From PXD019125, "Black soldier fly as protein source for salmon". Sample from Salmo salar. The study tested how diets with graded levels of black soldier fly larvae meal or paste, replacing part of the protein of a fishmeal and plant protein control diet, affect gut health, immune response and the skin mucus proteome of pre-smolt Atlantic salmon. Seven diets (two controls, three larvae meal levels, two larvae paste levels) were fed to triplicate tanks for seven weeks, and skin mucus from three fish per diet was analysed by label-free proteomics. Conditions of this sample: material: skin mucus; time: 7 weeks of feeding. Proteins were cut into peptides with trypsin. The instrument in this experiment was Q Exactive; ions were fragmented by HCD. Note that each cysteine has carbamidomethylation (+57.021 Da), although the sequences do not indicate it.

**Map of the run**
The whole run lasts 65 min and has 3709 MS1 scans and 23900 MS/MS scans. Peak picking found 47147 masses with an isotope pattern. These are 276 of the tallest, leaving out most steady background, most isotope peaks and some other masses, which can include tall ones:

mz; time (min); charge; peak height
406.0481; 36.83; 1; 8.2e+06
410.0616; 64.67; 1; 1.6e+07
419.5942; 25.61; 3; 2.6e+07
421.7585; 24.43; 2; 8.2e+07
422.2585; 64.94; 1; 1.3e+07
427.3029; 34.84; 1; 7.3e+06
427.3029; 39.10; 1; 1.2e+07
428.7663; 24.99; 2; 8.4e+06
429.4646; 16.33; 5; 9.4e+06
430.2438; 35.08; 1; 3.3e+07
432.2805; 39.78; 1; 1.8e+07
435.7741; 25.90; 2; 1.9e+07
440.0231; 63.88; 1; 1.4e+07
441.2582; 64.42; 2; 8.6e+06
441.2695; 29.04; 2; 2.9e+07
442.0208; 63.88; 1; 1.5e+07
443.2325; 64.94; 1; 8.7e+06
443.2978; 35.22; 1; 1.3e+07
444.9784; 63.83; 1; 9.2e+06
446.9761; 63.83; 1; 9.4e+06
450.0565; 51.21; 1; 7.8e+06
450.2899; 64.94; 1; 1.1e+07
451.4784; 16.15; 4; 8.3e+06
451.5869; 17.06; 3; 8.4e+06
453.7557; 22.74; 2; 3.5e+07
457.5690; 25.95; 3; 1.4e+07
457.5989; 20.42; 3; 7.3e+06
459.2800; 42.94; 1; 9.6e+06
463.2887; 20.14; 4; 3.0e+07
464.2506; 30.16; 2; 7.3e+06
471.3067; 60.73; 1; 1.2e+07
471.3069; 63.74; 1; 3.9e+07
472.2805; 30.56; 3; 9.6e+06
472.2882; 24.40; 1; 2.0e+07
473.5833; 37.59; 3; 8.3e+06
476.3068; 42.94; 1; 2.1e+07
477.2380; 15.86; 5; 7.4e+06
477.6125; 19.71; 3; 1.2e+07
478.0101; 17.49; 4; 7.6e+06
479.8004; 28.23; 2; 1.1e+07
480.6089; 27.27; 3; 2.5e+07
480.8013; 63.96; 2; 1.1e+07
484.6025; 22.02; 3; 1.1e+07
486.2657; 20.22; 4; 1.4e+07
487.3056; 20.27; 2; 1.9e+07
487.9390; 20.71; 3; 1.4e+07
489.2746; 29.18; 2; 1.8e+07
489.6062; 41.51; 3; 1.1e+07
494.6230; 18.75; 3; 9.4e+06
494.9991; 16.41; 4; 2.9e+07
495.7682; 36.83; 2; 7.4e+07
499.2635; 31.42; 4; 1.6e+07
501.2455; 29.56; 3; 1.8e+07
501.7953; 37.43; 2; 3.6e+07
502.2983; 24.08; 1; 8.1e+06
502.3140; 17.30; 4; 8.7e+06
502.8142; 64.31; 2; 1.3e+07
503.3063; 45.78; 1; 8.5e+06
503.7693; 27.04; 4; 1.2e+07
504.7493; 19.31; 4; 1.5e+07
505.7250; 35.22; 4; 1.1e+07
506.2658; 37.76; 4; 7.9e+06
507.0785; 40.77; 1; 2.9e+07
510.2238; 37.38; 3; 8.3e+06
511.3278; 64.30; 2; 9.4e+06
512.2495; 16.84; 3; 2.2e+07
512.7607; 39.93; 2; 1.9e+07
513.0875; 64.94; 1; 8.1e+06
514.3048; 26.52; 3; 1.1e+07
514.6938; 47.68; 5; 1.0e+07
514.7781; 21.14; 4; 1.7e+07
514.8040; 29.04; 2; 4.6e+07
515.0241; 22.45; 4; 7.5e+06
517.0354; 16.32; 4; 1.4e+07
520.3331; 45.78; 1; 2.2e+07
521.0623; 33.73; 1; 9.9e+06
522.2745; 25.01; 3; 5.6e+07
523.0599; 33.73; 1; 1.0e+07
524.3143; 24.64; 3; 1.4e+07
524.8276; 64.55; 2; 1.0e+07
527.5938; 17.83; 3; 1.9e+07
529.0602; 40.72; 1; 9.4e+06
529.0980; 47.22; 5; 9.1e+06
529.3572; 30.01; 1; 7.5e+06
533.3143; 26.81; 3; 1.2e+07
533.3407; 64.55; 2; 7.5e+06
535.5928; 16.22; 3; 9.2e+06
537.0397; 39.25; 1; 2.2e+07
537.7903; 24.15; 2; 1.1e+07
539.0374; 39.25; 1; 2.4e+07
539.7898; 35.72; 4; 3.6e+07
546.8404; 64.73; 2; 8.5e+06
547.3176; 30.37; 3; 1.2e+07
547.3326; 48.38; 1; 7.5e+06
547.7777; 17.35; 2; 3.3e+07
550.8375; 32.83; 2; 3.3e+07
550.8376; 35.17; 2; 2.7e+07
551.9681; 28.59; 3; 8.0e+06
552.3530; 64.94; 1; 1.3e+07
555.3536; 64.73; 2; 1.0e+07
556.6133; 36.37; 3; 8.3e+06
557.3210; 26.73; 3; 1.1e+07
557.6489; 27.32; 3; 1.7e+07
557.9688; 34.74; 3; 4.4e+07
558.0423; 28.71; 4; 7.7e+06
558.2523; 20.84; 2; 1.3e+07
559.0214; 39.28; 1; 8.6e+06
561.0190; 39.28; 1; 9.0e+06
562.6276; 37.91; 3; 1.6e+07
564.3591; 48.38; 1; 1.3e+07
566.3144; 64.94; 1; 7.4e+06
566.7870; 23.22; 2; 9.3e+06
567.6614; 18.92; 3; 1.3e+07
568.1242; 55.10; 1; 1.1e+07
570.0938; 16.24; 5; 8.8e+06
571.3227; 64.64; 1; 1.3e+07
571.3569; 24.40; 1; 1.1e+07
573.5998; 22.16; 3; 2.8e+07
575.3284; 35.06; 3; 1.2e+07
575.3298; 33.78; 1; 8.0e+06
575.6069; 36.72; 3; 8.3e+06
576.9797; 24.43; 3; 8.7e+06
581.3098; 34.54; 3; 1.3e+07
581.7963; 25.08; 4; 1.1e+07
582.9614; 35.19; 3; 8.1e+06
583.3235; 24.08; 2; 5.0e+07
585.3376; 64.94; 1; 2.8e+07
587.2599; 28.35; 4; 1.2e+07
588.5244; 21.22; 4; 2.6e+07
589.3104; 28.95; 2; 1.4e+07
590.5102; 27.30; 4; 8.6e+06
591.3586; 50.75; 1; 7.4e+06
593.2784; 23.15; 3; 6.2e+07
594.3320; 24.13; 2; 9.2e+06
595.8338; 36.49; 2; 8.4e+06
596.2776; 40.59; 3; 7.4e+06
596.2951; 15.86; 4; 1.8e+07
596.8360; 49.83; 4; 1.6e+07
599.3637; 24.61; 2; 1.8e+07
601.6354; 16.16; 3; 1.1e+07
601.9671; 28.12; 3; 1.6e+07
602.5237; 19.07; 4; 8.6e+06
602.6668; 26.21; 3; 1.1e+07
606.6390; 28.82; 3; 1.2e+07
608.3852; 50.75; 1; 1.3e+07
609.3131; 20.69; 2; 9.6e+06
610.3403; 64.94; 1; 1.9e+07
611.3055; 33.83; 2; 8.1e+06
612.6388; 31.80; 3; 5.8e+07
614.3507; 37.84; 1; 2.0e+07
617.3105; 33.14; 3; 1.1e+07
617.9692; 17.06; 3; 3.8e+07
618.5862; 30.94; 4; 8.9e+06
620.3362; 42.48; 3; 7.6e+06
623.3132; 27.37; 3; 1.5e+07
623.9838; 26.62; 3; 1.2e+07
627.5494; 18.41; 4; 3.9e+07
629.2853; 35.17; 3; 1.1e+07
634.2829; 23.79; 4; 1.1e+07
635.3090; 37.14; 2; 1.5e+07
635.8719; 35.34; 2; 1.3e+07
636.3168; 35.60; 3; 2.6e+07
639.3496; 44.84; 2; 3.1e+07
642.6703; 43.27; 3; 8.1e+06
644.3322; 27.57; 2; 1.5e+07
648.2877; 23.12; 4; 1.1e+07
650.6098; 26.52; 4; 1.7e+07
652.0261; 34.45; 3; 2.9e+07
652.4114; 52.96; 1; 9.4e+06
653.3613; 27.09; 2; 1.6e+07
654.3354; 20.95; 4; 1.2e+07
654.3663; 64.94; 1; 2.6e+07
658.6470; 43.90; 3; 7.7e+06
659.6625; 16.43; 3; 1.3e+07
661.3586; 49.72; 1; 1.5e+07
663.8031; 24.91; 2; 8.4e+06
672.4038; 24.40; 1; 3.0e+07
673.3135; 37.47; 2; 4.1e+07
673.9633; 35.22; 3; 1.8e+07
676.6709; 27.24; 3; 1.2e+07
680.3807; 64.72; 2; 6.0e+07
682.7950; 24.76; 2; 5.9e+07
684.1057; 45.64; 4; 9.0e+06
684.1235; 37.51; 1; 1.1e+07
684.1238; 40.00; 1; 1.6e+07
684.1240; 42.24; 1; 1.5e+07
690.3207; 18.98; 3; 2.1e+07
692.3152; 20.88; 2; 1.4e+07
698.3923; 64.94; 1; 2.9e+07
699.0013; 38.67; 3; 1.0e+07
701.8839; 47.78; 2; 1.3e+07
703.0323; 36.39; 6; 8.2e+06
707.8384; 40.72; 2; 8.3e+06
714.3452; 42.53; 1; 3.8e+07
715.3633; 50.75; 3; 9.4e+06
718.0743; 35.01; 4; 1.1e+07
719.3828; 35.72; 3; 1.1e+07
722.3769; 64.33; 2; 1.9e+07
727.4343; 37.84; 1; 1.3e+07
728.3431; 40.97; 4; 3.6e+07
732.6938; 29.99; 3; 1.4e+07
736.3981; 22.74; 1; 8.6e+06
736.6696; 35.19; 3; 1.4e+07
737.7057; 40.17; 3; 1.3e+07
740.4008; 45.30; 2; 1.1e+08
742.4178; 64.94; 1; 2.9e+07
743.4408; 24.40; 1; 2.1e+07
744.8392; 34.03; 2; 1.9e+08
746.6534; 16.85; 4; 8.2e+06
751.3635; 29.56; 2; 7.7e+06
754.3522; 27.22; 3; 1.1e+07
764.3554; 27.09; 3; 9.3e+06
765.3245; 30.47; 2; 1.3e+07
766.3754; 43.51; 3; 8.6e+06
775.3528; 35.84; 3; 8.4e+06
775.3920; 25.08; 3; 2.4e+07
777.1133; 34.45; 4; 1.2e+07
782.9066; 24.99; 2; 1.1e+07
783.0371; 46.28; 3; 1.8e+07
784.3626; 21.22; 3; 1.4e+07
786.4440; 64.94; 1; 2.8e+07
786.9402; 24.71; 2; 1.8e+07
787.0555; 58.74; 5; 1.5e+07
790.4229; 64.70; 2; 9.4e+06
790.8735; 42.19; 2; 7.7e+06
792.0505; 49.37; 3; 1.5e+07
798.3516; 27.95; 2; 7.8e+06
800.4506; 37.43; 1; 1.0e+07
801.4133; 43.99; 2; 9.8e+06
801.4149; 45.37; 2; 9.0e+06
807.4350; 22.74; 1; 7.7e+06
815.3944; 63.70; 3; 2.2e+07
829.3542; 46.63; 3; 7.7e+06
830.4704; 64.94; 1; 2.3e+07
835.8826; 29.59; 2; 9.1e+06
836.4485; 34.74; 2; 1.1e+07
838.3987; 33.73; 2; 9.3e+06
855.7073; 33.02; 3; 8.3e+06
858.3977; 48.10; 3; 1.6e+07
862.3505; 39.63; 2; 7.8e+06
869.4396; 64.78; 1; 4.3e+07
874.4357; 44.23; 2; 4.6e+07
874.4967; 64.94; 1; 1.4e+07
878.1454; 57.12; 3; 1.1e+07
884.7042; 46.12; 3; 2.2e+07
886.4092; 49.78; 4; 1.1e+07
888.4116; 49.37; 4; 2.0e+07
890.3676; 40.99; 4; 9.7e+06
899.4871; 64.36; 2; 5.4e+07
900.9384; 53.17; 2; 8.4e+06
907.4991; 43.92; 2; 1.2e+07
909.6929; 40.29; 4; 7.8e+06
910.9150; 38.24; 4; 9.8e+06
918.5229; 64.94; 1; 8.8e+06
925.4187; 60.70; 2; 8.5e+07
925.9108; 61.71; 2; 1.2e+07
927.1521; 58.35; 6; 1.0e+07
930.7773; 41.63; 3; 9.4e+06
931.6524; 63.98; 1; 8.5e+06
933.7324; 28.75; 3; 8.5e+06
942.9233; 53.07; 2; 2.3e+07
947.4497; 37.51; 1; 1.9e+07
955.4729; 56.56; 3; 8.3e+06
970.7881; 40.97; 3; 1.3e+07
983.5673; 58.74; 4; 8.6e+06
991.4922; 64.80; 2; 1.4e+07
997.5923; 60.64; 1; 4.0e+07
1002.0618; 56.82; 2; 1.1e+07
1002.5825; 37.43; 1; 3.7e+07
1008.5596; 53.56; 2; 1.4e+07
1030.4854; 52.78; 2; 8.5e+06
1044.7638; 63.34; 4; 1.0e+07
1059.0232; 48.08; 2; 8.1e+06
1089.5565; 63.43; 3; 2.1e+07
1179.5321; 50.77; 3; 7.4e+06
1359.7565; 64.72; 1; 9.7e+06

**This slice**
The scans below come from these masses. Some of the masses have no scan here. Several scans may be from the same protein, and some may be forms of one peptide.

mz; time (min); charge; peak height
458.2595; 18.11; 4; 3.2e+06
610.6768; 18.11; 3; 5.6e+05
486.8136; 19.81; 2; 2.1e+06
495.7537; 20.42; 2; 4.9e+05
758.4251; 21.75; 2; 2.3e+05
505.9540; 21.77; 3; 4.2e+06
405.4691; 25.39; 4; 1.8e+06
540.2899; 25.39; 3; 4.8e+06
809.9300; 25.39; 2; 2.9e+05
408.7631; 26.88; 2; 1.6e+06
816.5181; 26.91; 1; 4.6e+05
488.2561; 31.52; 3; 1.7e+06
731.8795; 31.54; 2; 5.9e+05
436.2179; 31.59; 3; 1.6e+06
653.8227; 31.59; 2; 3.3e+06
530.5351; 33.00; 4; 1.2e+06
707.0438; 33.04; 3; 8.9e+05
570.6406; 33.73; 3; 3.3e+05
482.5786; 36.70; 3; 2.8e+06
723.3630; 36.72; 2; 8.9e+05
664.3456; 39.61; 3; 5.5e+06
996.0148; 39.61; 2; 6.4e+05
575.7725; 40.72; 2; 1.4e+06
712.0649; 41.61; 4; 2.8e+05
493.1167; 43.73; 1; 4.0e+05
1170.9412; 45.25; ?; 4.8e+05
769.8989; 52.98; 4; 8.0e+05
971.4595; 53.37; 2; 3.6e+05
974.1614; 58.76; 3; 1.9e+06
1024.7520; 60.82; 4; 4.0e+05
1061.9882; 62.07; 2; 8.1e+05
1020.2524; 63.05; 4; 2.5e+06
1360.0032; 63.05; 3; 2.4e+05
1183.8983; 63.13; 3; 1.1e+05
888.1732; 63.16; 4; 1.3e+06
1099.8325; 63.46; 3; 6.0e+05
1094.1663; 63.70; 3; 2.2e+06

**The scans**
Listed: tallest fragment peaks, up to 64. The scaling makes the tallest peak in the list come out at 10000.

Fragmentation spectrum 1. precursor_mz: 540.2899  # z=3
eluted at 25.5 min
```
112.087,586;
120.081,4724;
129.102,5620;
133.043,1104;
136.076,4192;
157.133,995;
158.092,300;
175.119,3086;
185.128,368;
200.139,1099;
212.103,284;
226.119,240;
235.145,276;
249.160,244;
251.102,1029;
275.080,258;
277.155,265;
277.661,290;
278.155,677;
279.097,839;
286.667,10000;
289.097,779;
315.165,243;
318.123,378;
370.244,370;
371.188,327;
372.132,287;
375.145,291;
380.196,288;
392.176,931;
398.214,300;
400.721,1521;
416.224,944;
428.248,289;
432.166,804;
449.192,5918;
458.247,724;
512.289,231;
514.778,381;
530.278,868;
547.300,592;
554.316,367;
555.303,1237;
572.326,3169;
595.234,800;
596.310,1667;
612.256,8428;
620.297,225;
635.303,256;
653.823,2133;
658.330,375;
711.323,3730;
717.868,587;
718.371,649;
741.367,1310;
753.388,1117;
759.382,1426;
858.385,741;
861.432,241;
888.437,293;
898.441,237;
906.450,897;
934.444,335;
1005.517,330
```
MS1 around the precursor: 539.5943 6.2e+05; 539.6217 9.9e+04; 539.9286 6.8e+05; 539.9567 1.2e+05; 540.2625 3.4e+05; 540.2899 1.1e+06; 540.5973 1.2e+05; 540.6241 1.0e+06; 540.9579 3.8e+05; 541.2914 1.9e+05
ID: IAKDYLDLDPSGRR (0.99)
Source protein: Gelsolin (LOC106584171, A0A1S3PAL0)
Peak identities:
175.119: y1
572.326: y5
286.667: y5++
400.721: y7++
514.778: y9++
596.310: y10++
653.823: y11++
717.868: y12++
753.388: y13++
185.128: b2
428.248: b4
158.092: y1-NH3
458.247: y4-NH3
554.316: y5-H2O
555.303: y5-NH3
277.661: y5-H2O++
278.155: y5-NH3++
898.441: y8-NH3
157.133: a2
315.165: internal AKD
398.214: internal PSGR
112.087: imm. R-NH3
136.076: imm. Y
718.371: y12++ isotope

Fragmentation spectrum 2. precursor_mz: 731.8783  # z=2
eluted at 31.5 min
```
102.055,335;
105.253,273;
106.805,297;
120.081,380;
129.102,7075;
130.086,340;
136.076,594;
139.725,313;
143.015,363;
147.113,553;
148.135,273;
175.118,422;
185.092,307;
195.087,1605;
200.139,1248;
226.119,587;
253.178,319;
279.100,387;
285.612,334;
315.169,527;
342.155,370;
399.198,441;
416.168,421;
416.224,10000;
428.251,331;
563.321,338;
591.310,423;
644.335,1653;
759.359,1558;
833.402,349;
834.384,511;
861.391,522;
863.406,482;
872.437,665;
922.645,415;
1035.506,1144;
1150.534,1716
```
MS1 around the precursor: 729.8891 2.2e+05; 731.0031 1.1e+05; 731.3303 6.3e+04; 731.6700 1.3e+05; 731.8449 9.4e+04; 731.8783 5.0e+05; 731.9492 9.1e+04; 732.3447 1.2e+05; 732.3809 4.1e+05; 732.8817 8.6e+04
Compared with scan 1, the neutral mass is about 156.11 Da lighter. The peaks in common include scan 1's b4 and y1. Moved by the same mass: that scan's y5 to 416.224 (y4 here).
ID: IAKDYLDLDPSGR (0.99)
Source protein: Gelsolin (LOC106584171, A0A1S3PAL0)
Peak identities:
175.118: y1
416.224: y4
644.335: y6
759.359: y7
872.437: y8
1035.506: y9
1150.534: y10
428.251: b4
591.310: b5
399.198: y4-NH3
563.321: a5
185.092: internal PS
200.139: internal AK
136.076: imm. Y

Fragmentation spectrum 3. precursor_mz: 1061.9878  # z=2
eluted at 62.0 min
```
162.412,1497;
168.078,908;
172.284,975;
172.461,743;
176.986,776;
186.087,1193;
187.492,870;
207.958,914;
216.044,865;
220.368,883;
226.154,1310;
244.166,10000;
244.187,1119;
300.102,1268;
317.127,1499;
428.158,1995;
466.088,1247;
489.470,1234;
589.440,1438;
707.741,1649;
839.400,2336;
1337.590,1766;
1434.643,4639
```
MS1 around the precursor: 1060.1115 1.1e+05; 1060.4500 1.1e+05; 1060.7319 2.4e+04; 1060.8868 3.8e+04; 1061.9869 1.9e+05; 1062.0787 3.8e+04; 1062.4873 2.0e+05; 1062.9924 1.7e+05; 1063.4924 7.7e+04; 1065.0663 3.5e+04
ID: QGMEPPTFTGWFQAWDPK (0.60)
Source protein: Gelsolin (LOC106584171, A0A1S3PAL0), if the peptide is right
Peak identities:
244.166: y2
839.400: y14++
186.087: b2
317.127: b3
226.154: y2-H2O
168.078: b2-H2O
300.102: b3-NH3
428.158: b4-H2O

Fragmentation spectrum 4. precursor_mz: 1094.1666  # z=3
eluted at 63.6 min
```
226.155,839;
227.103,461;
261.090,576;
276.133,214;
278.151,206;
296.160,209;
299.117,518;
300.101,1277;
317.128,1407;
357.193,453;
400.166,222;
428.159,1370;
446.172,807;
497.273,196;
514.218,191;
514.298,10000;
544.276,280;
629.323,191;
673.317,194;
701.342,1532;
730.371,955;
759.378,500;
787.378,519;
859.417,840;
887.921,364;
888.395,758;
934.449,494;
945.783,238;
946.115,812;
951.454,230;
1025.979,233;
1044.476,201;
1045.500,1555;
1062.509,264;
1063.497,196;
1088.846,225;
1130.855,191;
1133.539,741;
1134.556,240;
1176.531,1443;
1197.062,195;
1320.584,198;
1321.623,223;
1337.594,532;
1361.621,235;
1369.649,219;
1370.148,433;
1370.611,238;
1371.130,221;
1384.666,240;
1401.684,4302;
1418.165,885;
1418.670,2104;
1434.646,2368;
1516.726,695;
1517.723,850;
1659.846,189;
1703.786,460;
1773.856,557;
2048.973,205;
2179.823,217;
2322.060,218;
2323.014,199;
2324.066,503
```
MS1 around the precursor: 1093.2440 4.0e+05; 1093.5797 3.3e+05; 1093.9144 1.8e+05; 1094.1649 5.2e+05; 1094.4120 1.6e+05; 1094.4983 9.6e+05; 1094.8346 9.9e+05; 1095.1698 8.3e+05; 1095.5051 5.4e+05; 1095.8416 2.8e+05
ID: QGMEPPTFTGWFQAWDPKMWETDPLER (0.99)
Source protein: Gelsolin (LOC106584171, A0A1S3PAL0)
Peak identities:
514.298: y4
629.323: y5
730.371: y6
859.417: y7
1045.500: y8
1176.531: y9
1401.684: y11
701.342: y11++
1516.726: y12
1773.856: y14
951.454: y15++
2048.973: y16
1197.062: y19++
1369.649: y22++
1418.165: y23++
317.128: b3
446.172: b4
888.395: b8
497.273: y4-NH3
1384.666: y11-NH3
299.117: b3-H2O
300.101: b3-NH3
428.159: b4-H2O
1361.621: b12-H2O
1044.476: b18-NH3++
226.155: internal PK
227.103: internal EP
261.090: internal ME
276.133: internal FQ
278.151: internal PPT-H2O
296.160: internal PPT
544.276: internal PPTFT
1370.148: y22++ isotope
1418.670: y23++ isotope
1517.723: y12 isotope

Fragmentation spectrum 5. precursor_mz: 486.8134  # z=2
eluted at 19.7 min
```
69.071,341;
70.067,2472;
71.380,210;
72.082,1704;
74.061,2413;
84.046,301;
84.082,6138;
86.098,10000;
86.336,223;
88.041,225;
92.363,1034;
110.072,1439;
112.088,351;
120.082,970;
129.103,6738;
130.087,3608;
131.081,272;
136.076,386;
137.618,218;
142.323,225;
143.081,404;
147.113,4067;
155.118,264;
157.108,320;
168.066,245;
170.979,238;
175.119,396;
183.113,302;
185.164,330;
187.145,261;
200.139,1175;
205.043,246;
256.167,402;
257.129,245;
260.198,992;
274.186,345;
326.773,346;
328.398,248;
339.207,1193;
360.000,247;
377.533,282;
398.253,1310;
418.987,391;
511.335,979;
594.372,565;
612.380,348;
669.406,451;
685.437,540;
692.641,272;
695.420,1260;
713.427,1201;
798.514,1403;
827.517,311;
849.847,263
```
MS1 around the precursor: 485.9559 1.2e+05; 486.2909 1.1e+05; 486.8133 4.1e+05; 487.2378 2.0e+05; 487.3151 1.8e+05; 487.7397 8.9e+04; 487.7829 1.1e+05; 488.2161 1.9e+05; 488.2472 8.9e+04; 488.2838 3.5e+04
ID: RGIAITTIK (0.98)
Source protein: Gelsolin (LOC106584171, A0A1S3PAL0)
Peak identities:
147.113: y1
260.198: y2
398.253: b4
511.335: b5
256.167: b5++
612.380: b6
713.427: b7
129.103: y1-H2O
130.087: y1-NH3
798.514: y8-H2O
594.372: b6-H2O
695.420: b7-H2O
685.437: a7
84.082: imm. K-NH3
86.098: imm. L/I
112.088: imm. R-NH3

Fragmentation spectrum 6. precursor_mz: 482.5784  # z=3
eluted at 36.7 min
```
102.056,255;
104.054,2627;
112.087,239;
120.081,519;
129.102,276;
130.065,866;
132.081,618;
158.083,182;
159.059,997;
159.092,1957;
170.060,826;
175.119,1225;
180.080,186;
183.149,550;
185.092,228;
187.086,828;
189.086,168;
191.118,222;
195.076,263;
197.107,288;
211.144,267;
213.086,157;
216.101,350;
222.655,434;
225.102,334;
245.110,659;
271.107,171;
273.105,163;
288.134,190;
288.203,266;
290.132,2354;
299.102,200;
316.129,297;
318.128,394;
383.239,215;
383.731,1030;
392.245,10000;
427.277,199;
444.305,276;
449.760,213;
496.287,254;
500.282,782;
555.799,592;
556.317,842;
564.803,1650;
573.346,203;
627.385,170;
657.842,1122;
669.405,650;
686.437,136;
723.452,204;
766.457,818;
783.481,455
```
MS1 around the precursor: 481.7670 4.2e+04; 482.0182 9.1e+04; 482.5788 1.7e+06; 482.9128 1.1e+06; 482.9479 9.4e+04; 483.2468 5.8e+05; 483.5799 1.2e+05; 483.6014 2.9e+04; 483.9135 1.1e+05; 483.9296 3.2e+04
ID: MWETDPLERIR (0.99)
Source protein: Gelsolin (LOC106584171, A0A1S3PAL0)
Peak identities:
175.119: y1
288.203: y2
444.305: y3
222.655: y3++
573.346: y4
783.481: y6
392.245: y6++
449.760: y7++
500.282: y8++
564.803: y9++
657.842: y10++
318.128: b2
427.277: y3-NH3
556.317: y4-NH3
669.405: y5-NH3
766.457: y6-NH3
383.239: y6-H2O++
383.731: y6-NH3++
555.799: y9-H2O++
290.132: a2
183.149: internal PL-CO
185.092: internal DP-CO
211.144: internal PL
213.086: internal DP
288.134: internal WE-CO
316.129: internal WE
496.287: internal PLER
102.056: imm. E
104.054: imm. M
112.087: imm. R-NH3
159.092: imm. W

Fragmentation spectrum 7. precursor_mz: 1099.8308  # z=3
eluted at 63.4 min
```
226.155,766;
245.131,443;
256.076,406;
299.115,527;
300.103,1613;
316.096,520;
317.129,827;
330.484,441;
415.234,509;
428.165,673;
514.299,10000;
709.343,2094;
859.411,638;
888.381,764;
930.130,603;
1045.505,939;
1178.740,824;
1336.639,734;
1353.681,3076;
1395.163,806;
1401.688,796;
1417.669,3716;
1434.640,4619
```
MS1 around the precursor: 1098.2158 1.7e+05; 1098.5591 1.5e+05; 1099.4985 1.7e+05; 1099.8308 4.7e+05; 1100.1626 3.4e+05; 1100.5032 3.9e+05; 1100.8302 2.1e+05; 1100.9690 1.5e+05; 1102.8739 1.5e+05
ID: QGMEPPTFTGWFQAWDPKM(+15.99)WETDPLER as its M+1 isotope (0.60)
Source protein: Gelsolin (LOC106584171, A0A1S3PAL0), if the peptide is right
Peak identities:
514.299: y4
859.411: y7
1045.505: y8
1417.669: y11
709.343: y11++
317.129: b3
888.381: b8
1353.681: y11-CH4SO
299.115: b3-H2O
300.103: b3-NH3
428.165: b4-H2O
226.155: internal PK

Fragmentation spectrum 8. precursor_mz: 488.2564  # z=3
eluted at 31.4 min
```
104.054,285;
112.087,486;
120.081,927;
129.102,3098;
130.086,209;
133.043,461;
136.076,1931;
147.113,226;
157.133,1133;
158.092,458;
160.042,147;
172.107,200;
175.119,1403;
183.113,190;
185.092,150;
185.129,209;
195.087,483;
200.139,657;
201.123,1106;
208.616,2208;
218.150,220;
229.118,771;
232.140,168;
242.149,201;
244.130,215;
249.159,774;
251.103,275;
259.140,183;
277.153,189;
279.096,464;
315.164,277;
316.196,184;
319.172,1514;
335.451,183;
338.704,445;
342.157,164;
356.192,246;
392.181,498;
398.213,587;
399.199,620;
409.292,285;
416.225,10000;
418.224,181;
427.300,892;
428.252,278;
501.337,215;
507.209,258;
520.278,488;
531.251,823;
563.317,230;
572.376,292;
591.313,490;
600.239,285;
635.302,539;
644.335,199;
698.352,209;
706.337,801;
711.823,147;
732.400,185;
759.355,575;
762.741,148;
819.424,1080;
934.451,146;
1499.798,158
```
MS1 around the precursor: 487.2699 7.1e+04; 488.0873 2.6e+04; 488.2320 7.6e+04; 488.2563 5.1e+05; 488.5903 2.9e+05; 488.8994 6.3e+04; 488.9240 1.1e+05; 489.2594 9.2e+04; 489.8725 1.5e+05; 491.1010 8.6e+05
Same neutral mass as scan 2, in a different charge state and at about the same time. Shared peaks include scan 2's b4, b5, y1, y4 and y6.
ID: IAKDYLDLDPSGR (0.99)
Source protein: Gelsolin (LOC106584171, A0A1S3PAL0)
Peak identities:
175.119: y1
232.140: y2
319.172: y3
416.225: y4
208.616: y4++
531.251: y5
644.335: y6
185.129: b2
428.252: b4
591.313: b5
819.424: b7
158.092: y1-NH3
398.213: y4-H2O
399.199: y4-NH3
157.133: a2
563.317: a5
185.092: internal PS
200.139: internal AK
201.123: internal LD-CO
229.118: internal LD
244.130: internal KD
249.159: internal YL-CO
251.103: internal DY-CO
277.153: internal YL
279.096: internal DY
315.164: internal AKD
392.181: internal DYL
507.209: internal DYLD
520.278: internal KDYL
112.087: imm. R-NH3
136.076: imm. Y

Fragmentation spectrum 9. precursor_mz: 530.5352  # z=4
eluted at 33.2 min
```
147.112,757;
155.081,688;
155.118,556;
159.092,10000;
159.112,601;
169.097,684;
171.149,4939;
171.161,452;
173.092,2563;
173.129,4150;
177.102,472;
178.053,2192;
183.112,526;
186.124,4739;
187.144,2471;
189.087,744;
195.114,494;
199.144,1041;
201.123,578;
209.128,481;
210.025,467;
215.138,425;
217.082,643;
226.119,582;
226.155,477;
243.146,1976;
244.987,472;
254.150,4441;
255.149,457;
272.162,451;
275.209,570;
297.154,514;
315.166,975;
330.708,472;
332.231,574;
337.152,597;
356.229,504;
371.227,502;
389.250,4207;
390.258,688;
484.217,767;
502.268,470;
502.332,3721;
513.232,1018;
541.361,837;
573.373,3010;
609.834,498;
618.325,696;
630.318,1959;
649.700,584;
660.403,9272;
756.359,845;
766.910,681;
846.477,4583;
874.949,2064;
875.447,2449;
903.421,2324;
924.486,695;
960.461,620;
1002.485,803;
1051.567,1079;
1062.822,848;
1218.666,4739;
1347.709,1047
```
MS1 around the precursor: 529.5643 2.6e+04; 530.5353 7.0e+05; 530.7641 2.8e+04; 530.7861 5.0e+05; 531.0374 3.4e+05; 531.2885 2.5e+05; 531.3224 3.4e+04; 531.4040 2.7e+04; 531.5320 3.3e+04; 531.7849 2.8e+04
ID: ATVVSEGKEPAGFWSALGGKK (0.99)
Source protein: Gelsolin (LOC106584171, A0A1S3PAL0)
Peak identities:
147.112: y1
275.209: y2
332.231: y3
389.250: y4
502.332: y5
573.373: y6
660.403: y7
330.708: y7++
846.477: y8
1218.666: y12
609.834: y12++
1347.709: y13
766.910: y15++
874.949: y17++
924.486: y18++
173.092: b2
272.162: b3
371.227: b4
155.081: b2-H2O
254.150: b3-H2O
169.097: internal PA
171.149: internal VV-CO
173.129: internal TV-CO
183.112: internal TV-H2O
186.124: internal GK
189.087: internal SE-CO
199.144: internal VV
201.123: internal TV
217.082: internal SE
226.119: internal PAG
243.146: internal GGK
297.154: internal EGK-H2O
315.166: internal EGK
356.229: internal LGGK
159.092: imm. W
875.447: y17++ isotope

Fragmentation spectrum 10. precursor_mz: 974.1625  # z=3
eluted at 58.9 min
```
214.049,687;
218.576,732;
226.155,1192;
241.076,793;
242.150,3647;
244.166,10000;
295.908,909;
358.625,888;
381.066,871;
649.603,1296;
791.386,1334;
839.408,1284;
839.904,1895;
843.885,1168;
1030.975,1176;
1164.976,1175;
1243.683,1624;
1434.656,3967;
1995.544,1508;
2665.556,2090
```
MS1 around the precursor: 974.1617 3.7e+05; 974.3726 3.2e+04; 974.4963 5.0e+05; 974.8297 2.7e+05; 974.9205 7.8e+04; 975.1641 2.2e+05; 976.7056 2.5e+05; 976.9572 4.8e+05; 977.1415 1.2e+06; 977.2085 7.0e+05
ID: GIAITTIKQGMEPPTFTGWFQAWDPK (0.60)
Source protein: Gelsolin (LOC106584171, A0A1S3PAL0), if the peptide is right
Peak identities:
244.166: y2
839.408: y14++
242.150: b3
1243.683: b12
226.155: y2-H2O
839.904: y14++ isotope

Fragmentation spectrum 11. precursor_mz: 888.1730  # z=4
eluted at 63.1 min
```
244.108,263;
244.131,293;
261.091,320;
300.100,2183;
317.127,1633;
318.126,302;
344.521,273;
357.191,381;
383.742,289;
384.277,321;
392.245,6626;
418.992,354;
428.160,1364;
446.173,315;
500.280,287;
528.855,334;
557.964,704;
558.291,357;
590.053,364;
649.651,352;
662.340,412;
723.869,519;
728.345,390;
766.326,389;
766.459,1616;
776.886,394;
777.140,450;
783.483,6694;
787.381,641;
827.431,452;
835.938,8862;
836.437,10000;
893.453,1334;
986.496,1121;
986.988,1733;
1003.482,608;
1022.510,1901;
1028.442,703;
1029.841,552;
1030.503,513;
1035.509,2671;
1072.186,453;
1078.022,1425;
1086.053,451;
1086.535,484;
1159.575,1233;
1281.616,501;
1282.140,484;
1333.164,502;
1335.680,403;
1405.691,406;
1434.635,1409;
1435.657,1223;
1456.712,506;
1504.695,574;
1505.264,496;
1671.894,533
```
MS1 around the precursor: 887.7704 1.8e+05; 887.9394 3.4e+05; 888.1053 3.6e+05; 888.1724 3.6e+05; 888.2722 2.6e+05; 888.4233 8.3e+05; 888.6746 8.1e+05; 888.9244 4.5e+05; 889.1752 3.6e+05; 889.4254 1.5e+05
Against scan 4, this peptide measures about 269.18 Da heavier. Recurring here: scan 4's b3 and b4. Moved by the same mass, divided by the ion's charge: scan 4's y4 to 783.483 (y6 here), y11++ to 835.938 (y13++ here), y15++ to 1086.053 (y17++ here).
ID: QGMEPPTFTGWFQAWDPKMWETDPLERIR (0.90)
Source protein: Gelsolin (LOC106584171, A0A1S3PAL0)
Peak identities:
783.483: y6
392.245: y6++
500.280: y8++
835.938: y13++
893.453: y14++
986.496: y15++
1086.053: y17++
1159.575: y18++
1035.509: y25+++
317.127: b3
446.173: b4
766.459: y6-NH3
827.431: y13-NH3++
300.100: b3-NH3
428.160: b4-H2O
1028.442: b10-H2O
244.108: internal GW
261.091: internal ME
318.126: internal MW
836.437: y13++ isotope

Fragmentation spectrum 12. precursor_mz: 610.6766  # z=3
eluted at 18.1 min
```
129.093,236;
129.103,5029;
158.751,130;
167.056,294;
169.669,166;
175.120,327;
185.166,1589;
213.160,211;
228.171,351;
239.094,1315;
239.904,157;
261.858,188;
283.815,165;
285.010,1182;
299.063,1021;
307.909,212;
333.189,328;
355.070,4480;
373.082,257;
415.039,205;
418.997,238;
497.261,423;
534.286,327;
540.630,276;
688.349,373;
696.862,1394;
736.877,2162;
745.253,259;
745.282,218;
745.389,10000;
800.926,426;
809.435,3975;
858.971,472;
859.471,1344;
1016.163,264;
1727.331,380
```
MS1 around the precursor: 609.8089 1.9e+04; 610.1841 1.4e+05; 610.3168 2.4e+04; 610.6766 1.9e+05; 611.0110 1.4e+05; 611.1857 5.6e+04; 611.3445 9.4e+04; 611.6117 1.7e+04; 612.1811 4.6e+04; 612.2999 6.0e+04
ID: IVKPPRLFGCSNKTGR (0.90)
Source protein: Gelsolin (LOC106584171, A0A1S3PAL0)
Peak identities:
175.120: y1
333.189: y3
696.862: y12++
745.389: y13++
497.261: y13+++
809.435: y14++
858.971: y15++
213.160: b2
688.349: y12-NH3++
736.877: y13-NH3++
800.926: y14-NH3++
185.166: a2
228.171: internal VK

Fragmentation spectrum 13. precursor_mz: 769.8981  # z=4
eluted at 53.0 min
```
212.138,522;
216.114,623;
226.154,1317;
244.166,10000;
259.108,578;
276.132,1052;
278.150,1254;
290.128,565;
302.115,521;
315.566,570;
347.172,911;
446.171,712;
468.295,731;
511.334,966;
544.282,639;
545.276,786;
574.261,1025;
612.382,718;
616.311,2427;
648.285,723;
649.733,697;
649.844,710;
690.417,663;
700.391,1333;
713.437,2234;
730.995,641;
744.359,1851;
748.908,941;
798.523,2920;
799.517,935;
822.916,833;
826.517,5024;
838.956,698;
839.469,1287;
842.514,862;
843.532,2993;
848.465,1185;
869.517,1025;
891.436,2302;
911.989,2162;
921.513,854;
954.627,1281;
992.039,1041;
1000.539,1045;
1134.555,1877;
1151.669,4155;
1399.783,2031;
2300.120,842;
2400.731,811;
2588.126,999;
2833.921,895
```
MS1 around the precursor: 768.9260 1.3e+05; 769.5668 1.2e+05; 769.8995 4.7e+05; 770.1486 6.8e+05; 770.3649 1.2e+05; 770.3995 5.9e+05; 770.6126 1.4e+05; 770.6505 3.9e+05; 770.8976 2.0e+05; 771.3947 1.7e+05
Against scan 5, the neutral mass is about 2103.95 Da heavier. The peaks in common include that scan's b5, b6 and b7.
ID: RGIAITTIKQGMEPPTFTGWFQAWDPK (0.99)
Source protein: Gelsolin (LOC106584171, A0A1S3PAL0)
Peak identities:
244.166: y2
545.276: y4
616.311: y5
744.359: y6
891.436: y7
1134.555: y9
511.334: b5
612.382: b6
713.437: b7
826.517: b8
954.627: b9
1399.783: b13
700.391: b13++
748.908: b14++
921.513: b17++
1000.539: b19++
226.154: y2-H2O
838.956: b16-H2O++
839.469: b16-NH3++
992.039: b19-NH3++
798.523: a8
302.115: internal WD
347.172: internal FQA
446.171: internal QGME
544.282: internal PPTFT

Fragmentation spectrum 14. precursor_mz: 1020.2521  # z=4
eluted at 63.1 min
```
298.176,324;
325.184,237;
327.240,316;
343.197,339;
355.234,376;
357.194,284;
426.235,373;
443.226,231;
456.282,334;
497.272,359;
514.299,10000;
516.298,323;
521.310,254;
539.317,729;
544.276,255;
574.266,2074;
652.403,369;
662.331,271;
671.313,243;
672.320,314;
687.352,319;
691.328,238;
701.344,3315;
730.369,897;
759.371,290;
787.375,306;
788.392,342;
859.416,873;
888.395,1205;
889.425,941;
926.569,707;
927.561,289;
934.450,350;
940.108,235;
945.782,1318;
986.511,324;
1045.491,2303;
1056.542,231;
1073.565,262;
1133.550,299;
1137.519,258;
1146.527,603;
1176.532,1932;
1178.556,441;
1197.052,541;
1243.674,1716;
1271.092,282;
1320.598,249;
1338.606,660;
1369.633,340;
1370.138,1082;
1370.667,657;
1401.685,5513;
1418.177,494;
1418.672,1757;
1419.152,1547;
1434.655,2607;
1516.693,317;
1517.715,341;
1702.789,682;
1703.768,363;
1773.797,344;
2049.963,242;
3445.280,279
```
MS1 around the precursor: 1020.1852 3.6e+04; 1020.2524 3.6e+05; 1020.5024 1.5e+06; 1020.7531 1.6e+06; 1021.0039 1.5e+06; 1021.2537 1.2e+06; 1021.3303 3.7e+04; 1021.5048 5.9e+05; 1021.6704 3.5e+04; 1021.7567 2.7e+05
Against scan 4, the neutral mass is about 797.50 Da heavier. Recurring here: scan 4's y8, y9, y11, y11++, y12, y19++, y22++ and y23++. Moved by the same mass: that scan's b4 to 1243.674 (b12 here).
ID: GIAITTIKQGMEPPTFTGWFQAWDPKMWETDPLER (0.90)
Source protein: Gelsolin (LOC106584171, A0A1S3PAL0)
Peak identities:
514.299: y4
730.369: y6
859.416: y7
1045.491: y8
1176.532: y9
1401.685: y11
701.344: y11++
1516.693: y12
1702.789: y13
1146.527: y18++
1197.052: y19++
1369.633: y22++
1418.177: y23++
945.782: y23+++
355.234: b4
456.282: b5
926.569: b9
1243.674: b12
497.272: y4-NH3
1137.519: y18-H2O++
539.317: b6-H2O
652.403: b7-H2O
327.240: a4
357.194: internal PKM
443.226: internal PPTF
544.276: internal PPTFT
672.320: internal PKMWE
1370.138: y22++ isotope

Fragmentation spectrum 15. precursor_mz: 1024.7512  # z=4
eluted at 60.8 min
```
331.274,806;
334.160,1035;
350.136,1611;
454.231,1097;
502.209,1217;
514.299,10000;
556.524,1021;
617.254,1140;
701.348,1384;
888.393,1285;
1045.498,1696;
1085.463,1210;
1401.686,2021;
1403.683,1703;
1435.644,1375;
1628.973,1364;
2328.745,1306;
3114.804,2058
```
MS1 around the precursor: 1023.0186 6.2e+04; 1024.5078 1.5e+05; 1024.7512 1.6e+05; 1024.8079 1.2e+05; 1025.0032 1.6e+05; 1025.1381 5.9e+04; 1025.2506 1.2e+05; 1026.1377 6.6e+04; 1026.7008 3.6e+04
ID: GIAITTIKQGM(+15.99)EPPTFTGWFQAWDPKMWETDPLER as its M+2 isotope (0.55)
Source protein: Gelsolin (LOC106584171, A0A1S3PAL0), if the peptide is right
Peak identities:
514.299: y4
1045.498: y8
1401.686: y11
701.348: y11++

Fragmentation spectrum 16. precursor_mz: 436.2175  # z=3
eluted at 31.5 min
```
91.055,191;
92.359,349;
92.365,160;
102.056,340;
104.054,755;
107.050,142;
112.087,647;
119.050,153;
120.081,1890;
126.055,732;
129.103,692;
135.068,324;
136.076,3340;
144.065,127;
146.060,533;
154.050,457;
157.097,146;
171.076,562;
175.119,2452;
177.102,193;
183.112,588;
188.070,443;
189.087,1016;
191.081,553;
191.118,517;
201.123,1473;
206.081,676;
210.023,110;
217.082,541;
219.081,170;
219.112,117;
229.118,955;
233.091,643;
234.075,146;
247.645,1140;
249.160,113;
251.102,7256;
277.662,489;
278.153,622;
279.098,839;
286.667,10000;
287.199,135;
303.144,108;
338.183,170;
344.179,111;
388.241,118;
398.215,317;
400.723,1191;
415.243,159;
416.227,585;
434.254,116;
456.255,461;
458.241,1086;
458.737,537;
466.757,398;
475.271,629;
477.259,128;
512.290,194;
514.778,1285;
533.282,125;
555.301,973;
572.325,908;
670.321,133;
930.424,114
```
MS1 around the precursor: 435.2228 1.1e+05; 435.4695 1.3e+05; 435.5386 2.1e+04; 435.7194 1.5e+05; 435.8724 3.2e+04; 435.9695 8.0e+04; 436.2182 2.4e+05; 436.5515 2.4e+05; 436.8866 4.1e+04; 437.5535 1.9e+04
Against scan 1, the neutral mass is about 312.22 Da lighter. Shared peaks include that scan's y1, y5, y5++, y7++ and y9++.
ID: DYLDLDPSGRR (0.99)
Source protein: Gelsolin (LOC106584171, A0A1S3PAL0)
Peak identities:
175.119: y1
388.241: y3
475.271: y4
572.325: y5
286.667: y5++
344.179: y6++
400.723: y7++
458.241: y8++
514.778: y9++
279.098: b2
555.301: y5-NH3
277.662: y5-H2O++
278.153: y5-NH3++
670.321: y6-NH3
251.102: a2
201.123: internal LD-CO
229.118: internal LD
398.215: internal PSGR
112.087: imm. R-NH3
136.076: imm. Y

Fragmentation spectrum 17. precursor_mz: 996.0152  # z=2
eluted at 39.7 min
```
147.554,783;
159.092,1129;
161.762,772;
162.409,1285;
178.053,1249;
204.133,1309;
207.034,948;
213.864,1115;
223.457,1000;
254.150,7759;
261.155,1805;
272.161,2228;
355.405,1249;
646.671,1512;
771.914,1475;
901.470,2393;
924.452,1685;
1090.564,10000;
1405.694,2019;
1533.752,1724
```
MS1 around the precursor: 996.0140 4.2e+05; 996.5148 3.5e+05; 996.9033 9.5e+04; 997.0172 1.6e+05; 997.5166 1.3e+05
Against scan 9, the neutral mass is about 128.10 Da lighter. Recurring here: that scan's b3. Shifted by that mass: scan 9's y3 to 204.133 (y2 here), y4 to 261.155 (y3 here), y12 to 1090.564 (y11 here).
ID: ATVVSEGKEPAGFWSALGGK (0.90)
Source protein: Gelsolin (LOC106584171, A0A1S3PAL0)
Peak identities:
204.133: y2
261.155: y3
1090.564: y11
1533.752: y15
272.161: b3
901.470: b9
254.150: b3-H2O
159.092: imm. W

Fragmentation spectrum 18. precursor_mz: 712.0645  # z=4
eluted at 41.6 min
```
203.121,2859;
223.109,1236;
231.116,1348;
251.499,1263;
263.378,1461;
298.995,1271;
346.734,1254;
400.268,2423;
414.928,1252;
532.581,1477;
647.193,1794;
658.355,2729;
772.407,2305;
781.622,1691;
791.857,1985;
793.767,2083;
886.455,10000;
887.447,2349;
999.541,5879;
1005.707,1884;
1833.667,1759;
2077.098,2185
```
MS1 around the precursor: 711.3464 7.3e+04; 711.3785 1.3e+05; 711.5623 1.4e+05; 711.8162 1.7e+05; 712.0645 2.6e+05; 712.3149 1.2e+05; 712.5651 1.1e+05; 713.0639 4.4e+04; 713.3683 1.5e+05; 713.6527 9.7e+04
ID: none found

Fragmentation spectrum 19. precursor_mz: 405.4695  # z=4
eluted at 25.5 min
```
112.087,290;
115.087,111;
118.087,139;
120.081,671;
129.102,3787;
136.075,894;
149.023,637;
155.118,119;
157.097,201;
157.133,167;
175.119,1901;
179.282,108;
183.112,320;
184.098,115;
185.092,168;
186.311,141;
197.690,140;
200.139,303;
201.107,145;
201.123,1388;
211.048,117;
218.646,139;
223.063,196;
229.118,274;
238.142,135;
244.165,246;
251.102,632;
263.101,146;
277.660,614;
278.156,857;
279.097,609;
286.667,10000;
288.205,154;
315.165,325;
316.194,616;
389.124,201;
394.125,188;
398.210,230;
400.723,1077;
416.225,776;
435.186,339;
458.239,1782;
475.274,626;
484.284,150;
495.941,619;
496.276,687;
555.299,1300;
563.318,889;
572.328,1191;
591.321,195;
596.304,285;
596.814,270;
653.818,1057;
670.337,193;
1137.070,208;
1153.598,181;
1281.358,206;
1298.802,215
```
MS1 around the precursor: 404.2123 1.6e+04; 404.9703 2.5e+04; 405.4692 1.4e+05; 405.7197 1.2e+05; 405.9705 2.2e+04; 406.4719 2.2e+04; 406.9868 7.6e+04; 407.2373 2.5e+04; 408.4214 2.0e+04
The same neutral mass as scan 1, in a different charge state and at about the same time. The peaks in common include that scan's y1, y5, y5++, y7++, y10++ and y11++.
ID: IAKDYLDLDPSGRR (0.99)
Source protein: Gelsolin (LOC106584171, A0A1S3PAL0)
Peak identities:
175.119: y1
475.274: y4
238.142: y4++
572.328: y5
286.667: y5++
400.723: y7++
458.239: y8++
596.304: y10++
653.818: y11++
591.321: b5
555.299: y5-NH3
277.660: y5-H2O++
278.156: y5-NH3++
670.337: y6-NH3
157.133: a2
563.318: a5
157.097: internal PS-CO
185.092: internal PS
200.139: internal AK
201.123: internal LD-CO
229.118: internal LD
251.102: internal DY-CO
279.097: internal DY
315.165: internal AKD
112.087: imm. R-NH3
136.075: imm. Y

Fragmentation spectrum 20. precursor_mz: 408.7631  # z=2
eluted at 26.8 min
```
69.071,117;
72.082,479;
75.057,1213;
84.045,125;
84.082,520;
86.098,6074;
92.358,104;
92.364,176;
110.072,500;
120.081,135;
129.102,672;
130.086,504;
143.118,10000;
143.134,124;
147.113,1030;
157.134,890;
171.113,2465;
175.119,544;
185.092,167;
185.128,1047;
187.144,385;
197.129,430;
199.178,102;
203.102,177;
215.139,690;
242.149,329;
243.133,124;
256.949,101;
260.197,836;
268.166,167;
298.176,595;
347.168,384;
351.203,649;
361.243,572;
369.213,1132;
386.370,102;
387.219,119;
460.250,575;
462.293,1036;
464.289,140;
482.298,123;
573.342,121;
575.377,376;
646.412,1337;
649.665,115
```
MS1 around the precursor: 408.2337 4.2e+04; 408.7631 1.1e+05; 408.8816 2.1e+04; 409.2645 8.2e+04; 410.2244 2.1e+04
Against scan 5, the neutral mass is about 156.10 Da lighter. Shared peaks include that scan's y1 and y2. Shifted by that mass: that scan's b4 to 242.149 (b3 here).
ID: GIAITTIK (0.99)
Source protein: Gelsolin (LOC106584171, A0A1S3PAL0)
Peak identities:
147.113: y1
260.197: y2
361.243: y3
462.293: y4
575.377: y5
646.412: y6
171.113: b2
242.149: b3
129.102: y1-H2O
130.086: y1-NH3
143.118: a2
157.134: internal IA-CO
185.092: internal TT-H2O
185.128: internal IA
187.144: internal IT-CO
197.129: internal IT-H2O
203.102: internal TT
215.139: internal IT
84.082: imm. K-NH3
86.098: imm. L/I

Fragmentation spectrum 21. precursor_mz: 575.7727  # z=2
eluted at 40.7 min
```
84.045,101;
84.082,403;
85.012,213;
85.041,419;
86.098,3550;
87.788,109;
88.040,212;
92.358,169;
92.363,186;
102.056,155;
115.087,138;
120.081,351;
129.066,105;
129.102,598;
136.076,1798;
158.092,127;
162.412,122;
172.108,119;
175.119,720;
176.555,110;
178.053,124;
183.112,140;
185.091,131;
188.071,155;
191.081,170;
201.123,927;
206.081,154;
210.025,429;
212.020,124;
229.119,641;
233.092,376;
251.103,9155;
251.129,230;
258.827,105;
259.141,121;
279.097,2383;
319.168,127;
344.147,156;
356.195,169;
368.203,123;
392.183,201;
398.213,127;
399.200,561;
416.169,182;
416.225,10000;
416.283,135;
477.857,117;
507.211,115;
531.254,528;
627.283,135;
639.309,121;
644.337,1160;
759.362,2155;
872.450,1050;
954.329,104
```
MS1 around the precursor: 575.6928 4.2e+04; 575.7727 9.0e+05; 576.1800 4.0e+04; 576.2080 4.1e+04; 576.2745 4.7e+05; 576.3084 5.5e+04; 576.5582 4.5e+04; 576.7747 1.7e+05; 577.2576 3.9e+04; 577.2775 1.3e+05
Compared with scan 16, this peptide measures about 156.10 Da lighter. Shared peaks include scan 16's b2 and y1. Shifted by that mass: that scan's y4 to 319.168 (y3 here), y5 to 416.225 (y4 here).
ID: DYLDLDPSGR (0.99)
Source protein: Gelsolin (LOC106584171, A0A1S3PAL0)
Peak identities:
175.119: y1
319.168: y3
416.225: y4
531.254: y5
644.337: y6
759.362: y7
872.450: y8
279.097: b2
392.183: b3
507.211: b4
158.092: y1-NH3
398.213: y4-H2O
399.200: y4-NH3
88.040: a1
251.103: a2
185.091: internal PS
201.123: internal LD-CO
229.119: internal LD
344.147: internal DLD
86.098: imm. L/I
136.076: imm. Y

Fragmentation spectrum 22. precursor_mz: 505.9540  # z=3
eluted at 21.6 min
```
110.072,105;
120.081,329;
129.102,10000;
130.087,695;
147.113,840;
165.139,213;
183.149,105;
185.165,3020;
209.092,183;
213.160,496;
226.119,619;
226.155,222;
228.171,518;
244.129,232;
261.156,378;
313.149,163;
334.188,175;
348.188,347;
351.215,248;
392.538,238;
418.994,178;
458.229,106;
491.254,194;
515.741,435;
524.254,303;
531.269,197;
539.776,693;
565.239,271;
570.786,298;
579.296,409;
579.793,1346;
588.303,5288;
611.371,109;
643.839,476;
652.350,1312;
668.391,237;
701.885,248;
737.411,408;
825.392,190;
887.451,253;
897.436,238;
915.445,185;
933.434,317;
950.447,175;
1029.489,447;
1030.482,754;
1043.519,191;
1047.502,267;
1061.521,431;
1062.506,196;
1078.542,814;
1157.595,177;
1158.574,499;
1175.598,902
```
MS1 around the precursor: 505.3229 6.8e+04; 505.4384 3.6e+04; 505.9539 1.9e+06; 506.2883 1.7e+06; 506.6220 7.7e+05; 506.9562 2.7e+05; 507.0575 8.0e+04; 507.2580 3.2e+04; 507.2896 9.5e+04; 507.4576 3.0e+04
Against scan 12, the neutral mass is about 314.17 Da lighter. Shared peaks include scan 12's b2. Moved by the same mass, divided by the ion's charge: scan 12's y12++ to 539.776 (y9++ here), y13++ to 588.303 (y10++ here), y13+++ to 392.538 (y10+++ here), y14++ to 652.350 (y11++ here), y15++ to 701.885 (y12++ here).
ID: IVKPPRLFGCSNK (0.99)
Source protein: Gelsolin (LOC106584171, A0A1S3PAL0)
Peak identities:
147.113: y1
261.156: y2
348.188: y3
565.239: y5
825.392: y7
491.254: y8++
1078.542: y9
539.776: y9++
1175.598: y10
588.303: y10++
392.538: y10+++
652.350: y11++
701.885: y12++
213.160: b2
129.102: y1-H2O
130.087: y1-NH3
244.129: y2-NH3
1061.521: y9-NH3
531.269: y9-NH3++
1157.595: y10-H2O
1158.574: y10-NH3
579.296: y10-H2O++
579.793: y10-NH3++
643.839: y11-NH3++
185.165: a2
226.155: internal KP
228.171: internal VK
351.215: internal PPR
668.391: internal PPRLFG
120.081: imm. F

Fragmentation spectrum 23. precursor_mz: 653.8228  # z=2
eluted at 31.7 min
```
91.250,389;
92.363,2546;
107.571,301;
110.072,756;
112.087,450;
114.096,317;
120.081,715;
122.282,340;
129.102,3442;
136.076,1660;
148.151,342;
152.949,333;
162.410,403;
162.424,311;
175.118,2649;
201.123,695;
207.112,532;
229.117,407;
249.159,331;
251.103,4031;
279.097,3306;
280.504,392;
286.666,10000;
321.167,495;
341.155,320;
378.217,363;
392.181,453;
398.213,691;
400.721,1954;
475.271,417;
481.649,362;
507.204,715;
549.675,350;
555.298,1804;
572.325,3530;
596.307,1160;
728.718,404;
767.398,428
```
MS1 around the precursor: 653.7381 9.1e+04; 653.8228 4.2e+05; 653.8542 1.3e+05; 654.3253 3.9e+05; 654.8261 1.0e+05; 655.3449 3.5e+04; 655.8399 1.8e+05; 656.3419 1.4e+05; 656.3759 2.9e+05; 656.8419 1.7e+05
Same neutral mass as scan 16, in a different charge state and at about the same time. The peaks in common include scan 16's b2, y1, y4, y5, y5++ and y7++.
ID: DYLDLDPSGRR (0.99)
Source protein: Gelsolin (LOC106584171, A0A1S3PAL0)
Peak identities:
175.118: y1
475.271: y4
572.325: y5
286.666: y5++
400.721: y7++
596.307: y10++
279.097: b2
392.181: b3
507.204: b4
555.298: y5-NH3
251.103: a2
201.123: internal LD-CO
229.117: internal LD
398.213: internal PSGR
112.087: imm. R-NH3
136.076: imm. Y

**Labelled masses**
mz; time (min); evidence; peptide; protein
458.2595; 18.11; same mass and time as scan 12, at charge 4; IVKPPRLFGCSNKTGR; Gelsolin (A0A1S3PAL0)
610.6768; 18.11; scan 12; IVKPPRLFGCSNKTGR; Gelsolin (A0A1S3PAL0)
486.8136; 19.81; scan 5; RGIAITTIK; Gelsolin (A0A1S3PAL0)
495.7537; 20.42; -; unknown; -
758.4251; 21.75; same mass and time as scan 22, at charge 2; IVKPPRLFGCSNK; Gelsolin (A0A1S3PAL0)
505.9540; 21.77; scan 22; IVKPPRLFGCSNK; Gelsolin (A0A1S3PAL0)
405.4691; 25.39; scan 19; IAKDYLDLDPSGRR; Gelsolin (A0A1S3PAL0)
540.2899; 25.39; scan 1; IAKDYLDLDPSGRR; Gelsolin (A0A1S3PAL0)
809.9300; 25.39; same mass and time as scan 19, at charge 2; IAKDYLDLDPSGRR; Gelsolin (A0A1S3PAL0)
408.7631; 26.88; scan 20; GIAITTIK; Gelsolin (A0A1S3PAL0)
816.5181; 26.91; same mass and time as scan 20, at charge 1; GIAITTIK; Gelsolin (A0A1S3PAL0)
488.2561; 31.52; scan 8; IAKDYLDLDPSGR; Gelsolin (A0A1S3PAL0)
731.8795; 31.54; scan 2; IAKDYLDLDPSGR; Gelsolin (A0A1S3PAL0)
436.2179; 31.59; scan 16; DYLDLDPSGRR; Gelsolin (A0A1S3PAL0)
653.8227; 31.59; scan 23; DYLDLDPSGRR; Gelsolin (A0A1S3PAL0)
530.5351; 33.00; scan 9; ATVVSEGKEPAGFWSALGGKK; Gelsolin (A0A1S3PAL0)
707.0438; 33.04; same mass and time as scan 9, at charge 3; ATVVSEGKEPAGFWSALGGKK; Gelsolin (A0A1S3PAL0)
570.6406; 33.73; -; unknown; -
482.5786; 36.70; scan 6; MWETDPLERIR; Gelsolin (A0A1S3PAL0)
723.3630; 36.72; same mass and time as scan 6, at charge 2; MWETDPLERIR; Gelsolin (A0A1S3PAL0)
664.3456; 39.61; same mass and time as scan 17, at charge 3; ATVVSEGKEPAGFWSALGGK; Gelsolin (A0A1S3PAL0)
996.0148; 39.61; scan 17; ATVVSEGKEPAGFWSALGGK; Gelsolin (A0A1S3PAL0)
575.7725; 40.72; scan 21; DYLDLDPSGR; Gelsolin (A0A1S3PAL0)
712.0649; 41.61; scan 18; unknown; -
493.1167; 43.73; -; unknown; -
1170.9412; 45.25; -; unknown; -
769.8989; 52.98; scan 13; RGIAITTIKQGMEPPTFTGWFQAWDPK; Gelsolin (A0A1S3PAL0)
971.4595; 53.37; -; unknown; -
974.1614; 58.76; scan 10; GIAITTIKQGMEPPTFTGWFQAWDPK (uncertain); Gelsolin (A0A1S3PAL0), if the peptide is right
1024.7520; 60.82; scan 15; GIAITTIKQGM(+15.99)EPPTFTGWFQAWDPKMWETDPLER as its M+2 isotope (uncertain); Gelsolin (A0A1S3PAL0), if the peptide is right
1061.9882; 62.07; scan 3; QGMEPPTFTGWFQAWDPK (uncertain); Gelsolin (A0A1S3PAL0), if the peptide is right
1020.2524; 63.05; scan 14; GIAITTIKQGMEPPTFTGWFQAWDPKMWETDPLER; Gelsolin (A0A1S3PAL0)
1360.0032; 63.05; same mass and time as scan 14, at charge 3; GIAITTIKQGMEPPTFTGWFQAWDPKMWETDPLER; Gelsolin (A0A1S3PAL0)
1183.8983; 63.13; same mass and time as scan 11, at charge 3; QGMEPPTFTGWFQAWDPKMWETDPLERIR; Gelsolin (A0A1S3PAL0)
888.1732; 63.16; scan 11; QGMEPPTFTGWFQAWDPKMWETDPLERIR; Gelsolin (A0A1S3PAL0)
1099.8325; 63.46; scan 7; QGMEPPTFTGWFQAWDPKM(+15.99)WETDPLER as its M+1 isotope (uncertain); Gelsolin (A0A1S3PAL0), if the peptide is right
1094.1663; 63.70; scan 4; QGMEPPTFTGWFQAWDPKMWETDPLER; Gelsolin (A0A1S3PAL0)

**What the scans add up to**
- Scans 1, 2, 4, 5, 6, 8, 9, 11, 12, 13, 14, 16, 17, 19, 20, 21, 22 and 23: 15 peptides of Gelsolin (LOC106584171, A0A1S3PAL0). These scans cover residues 573-593, 604-619 and 667-717 of its 720 residues. Scans 3, 7, 10 and 15 may belong here too.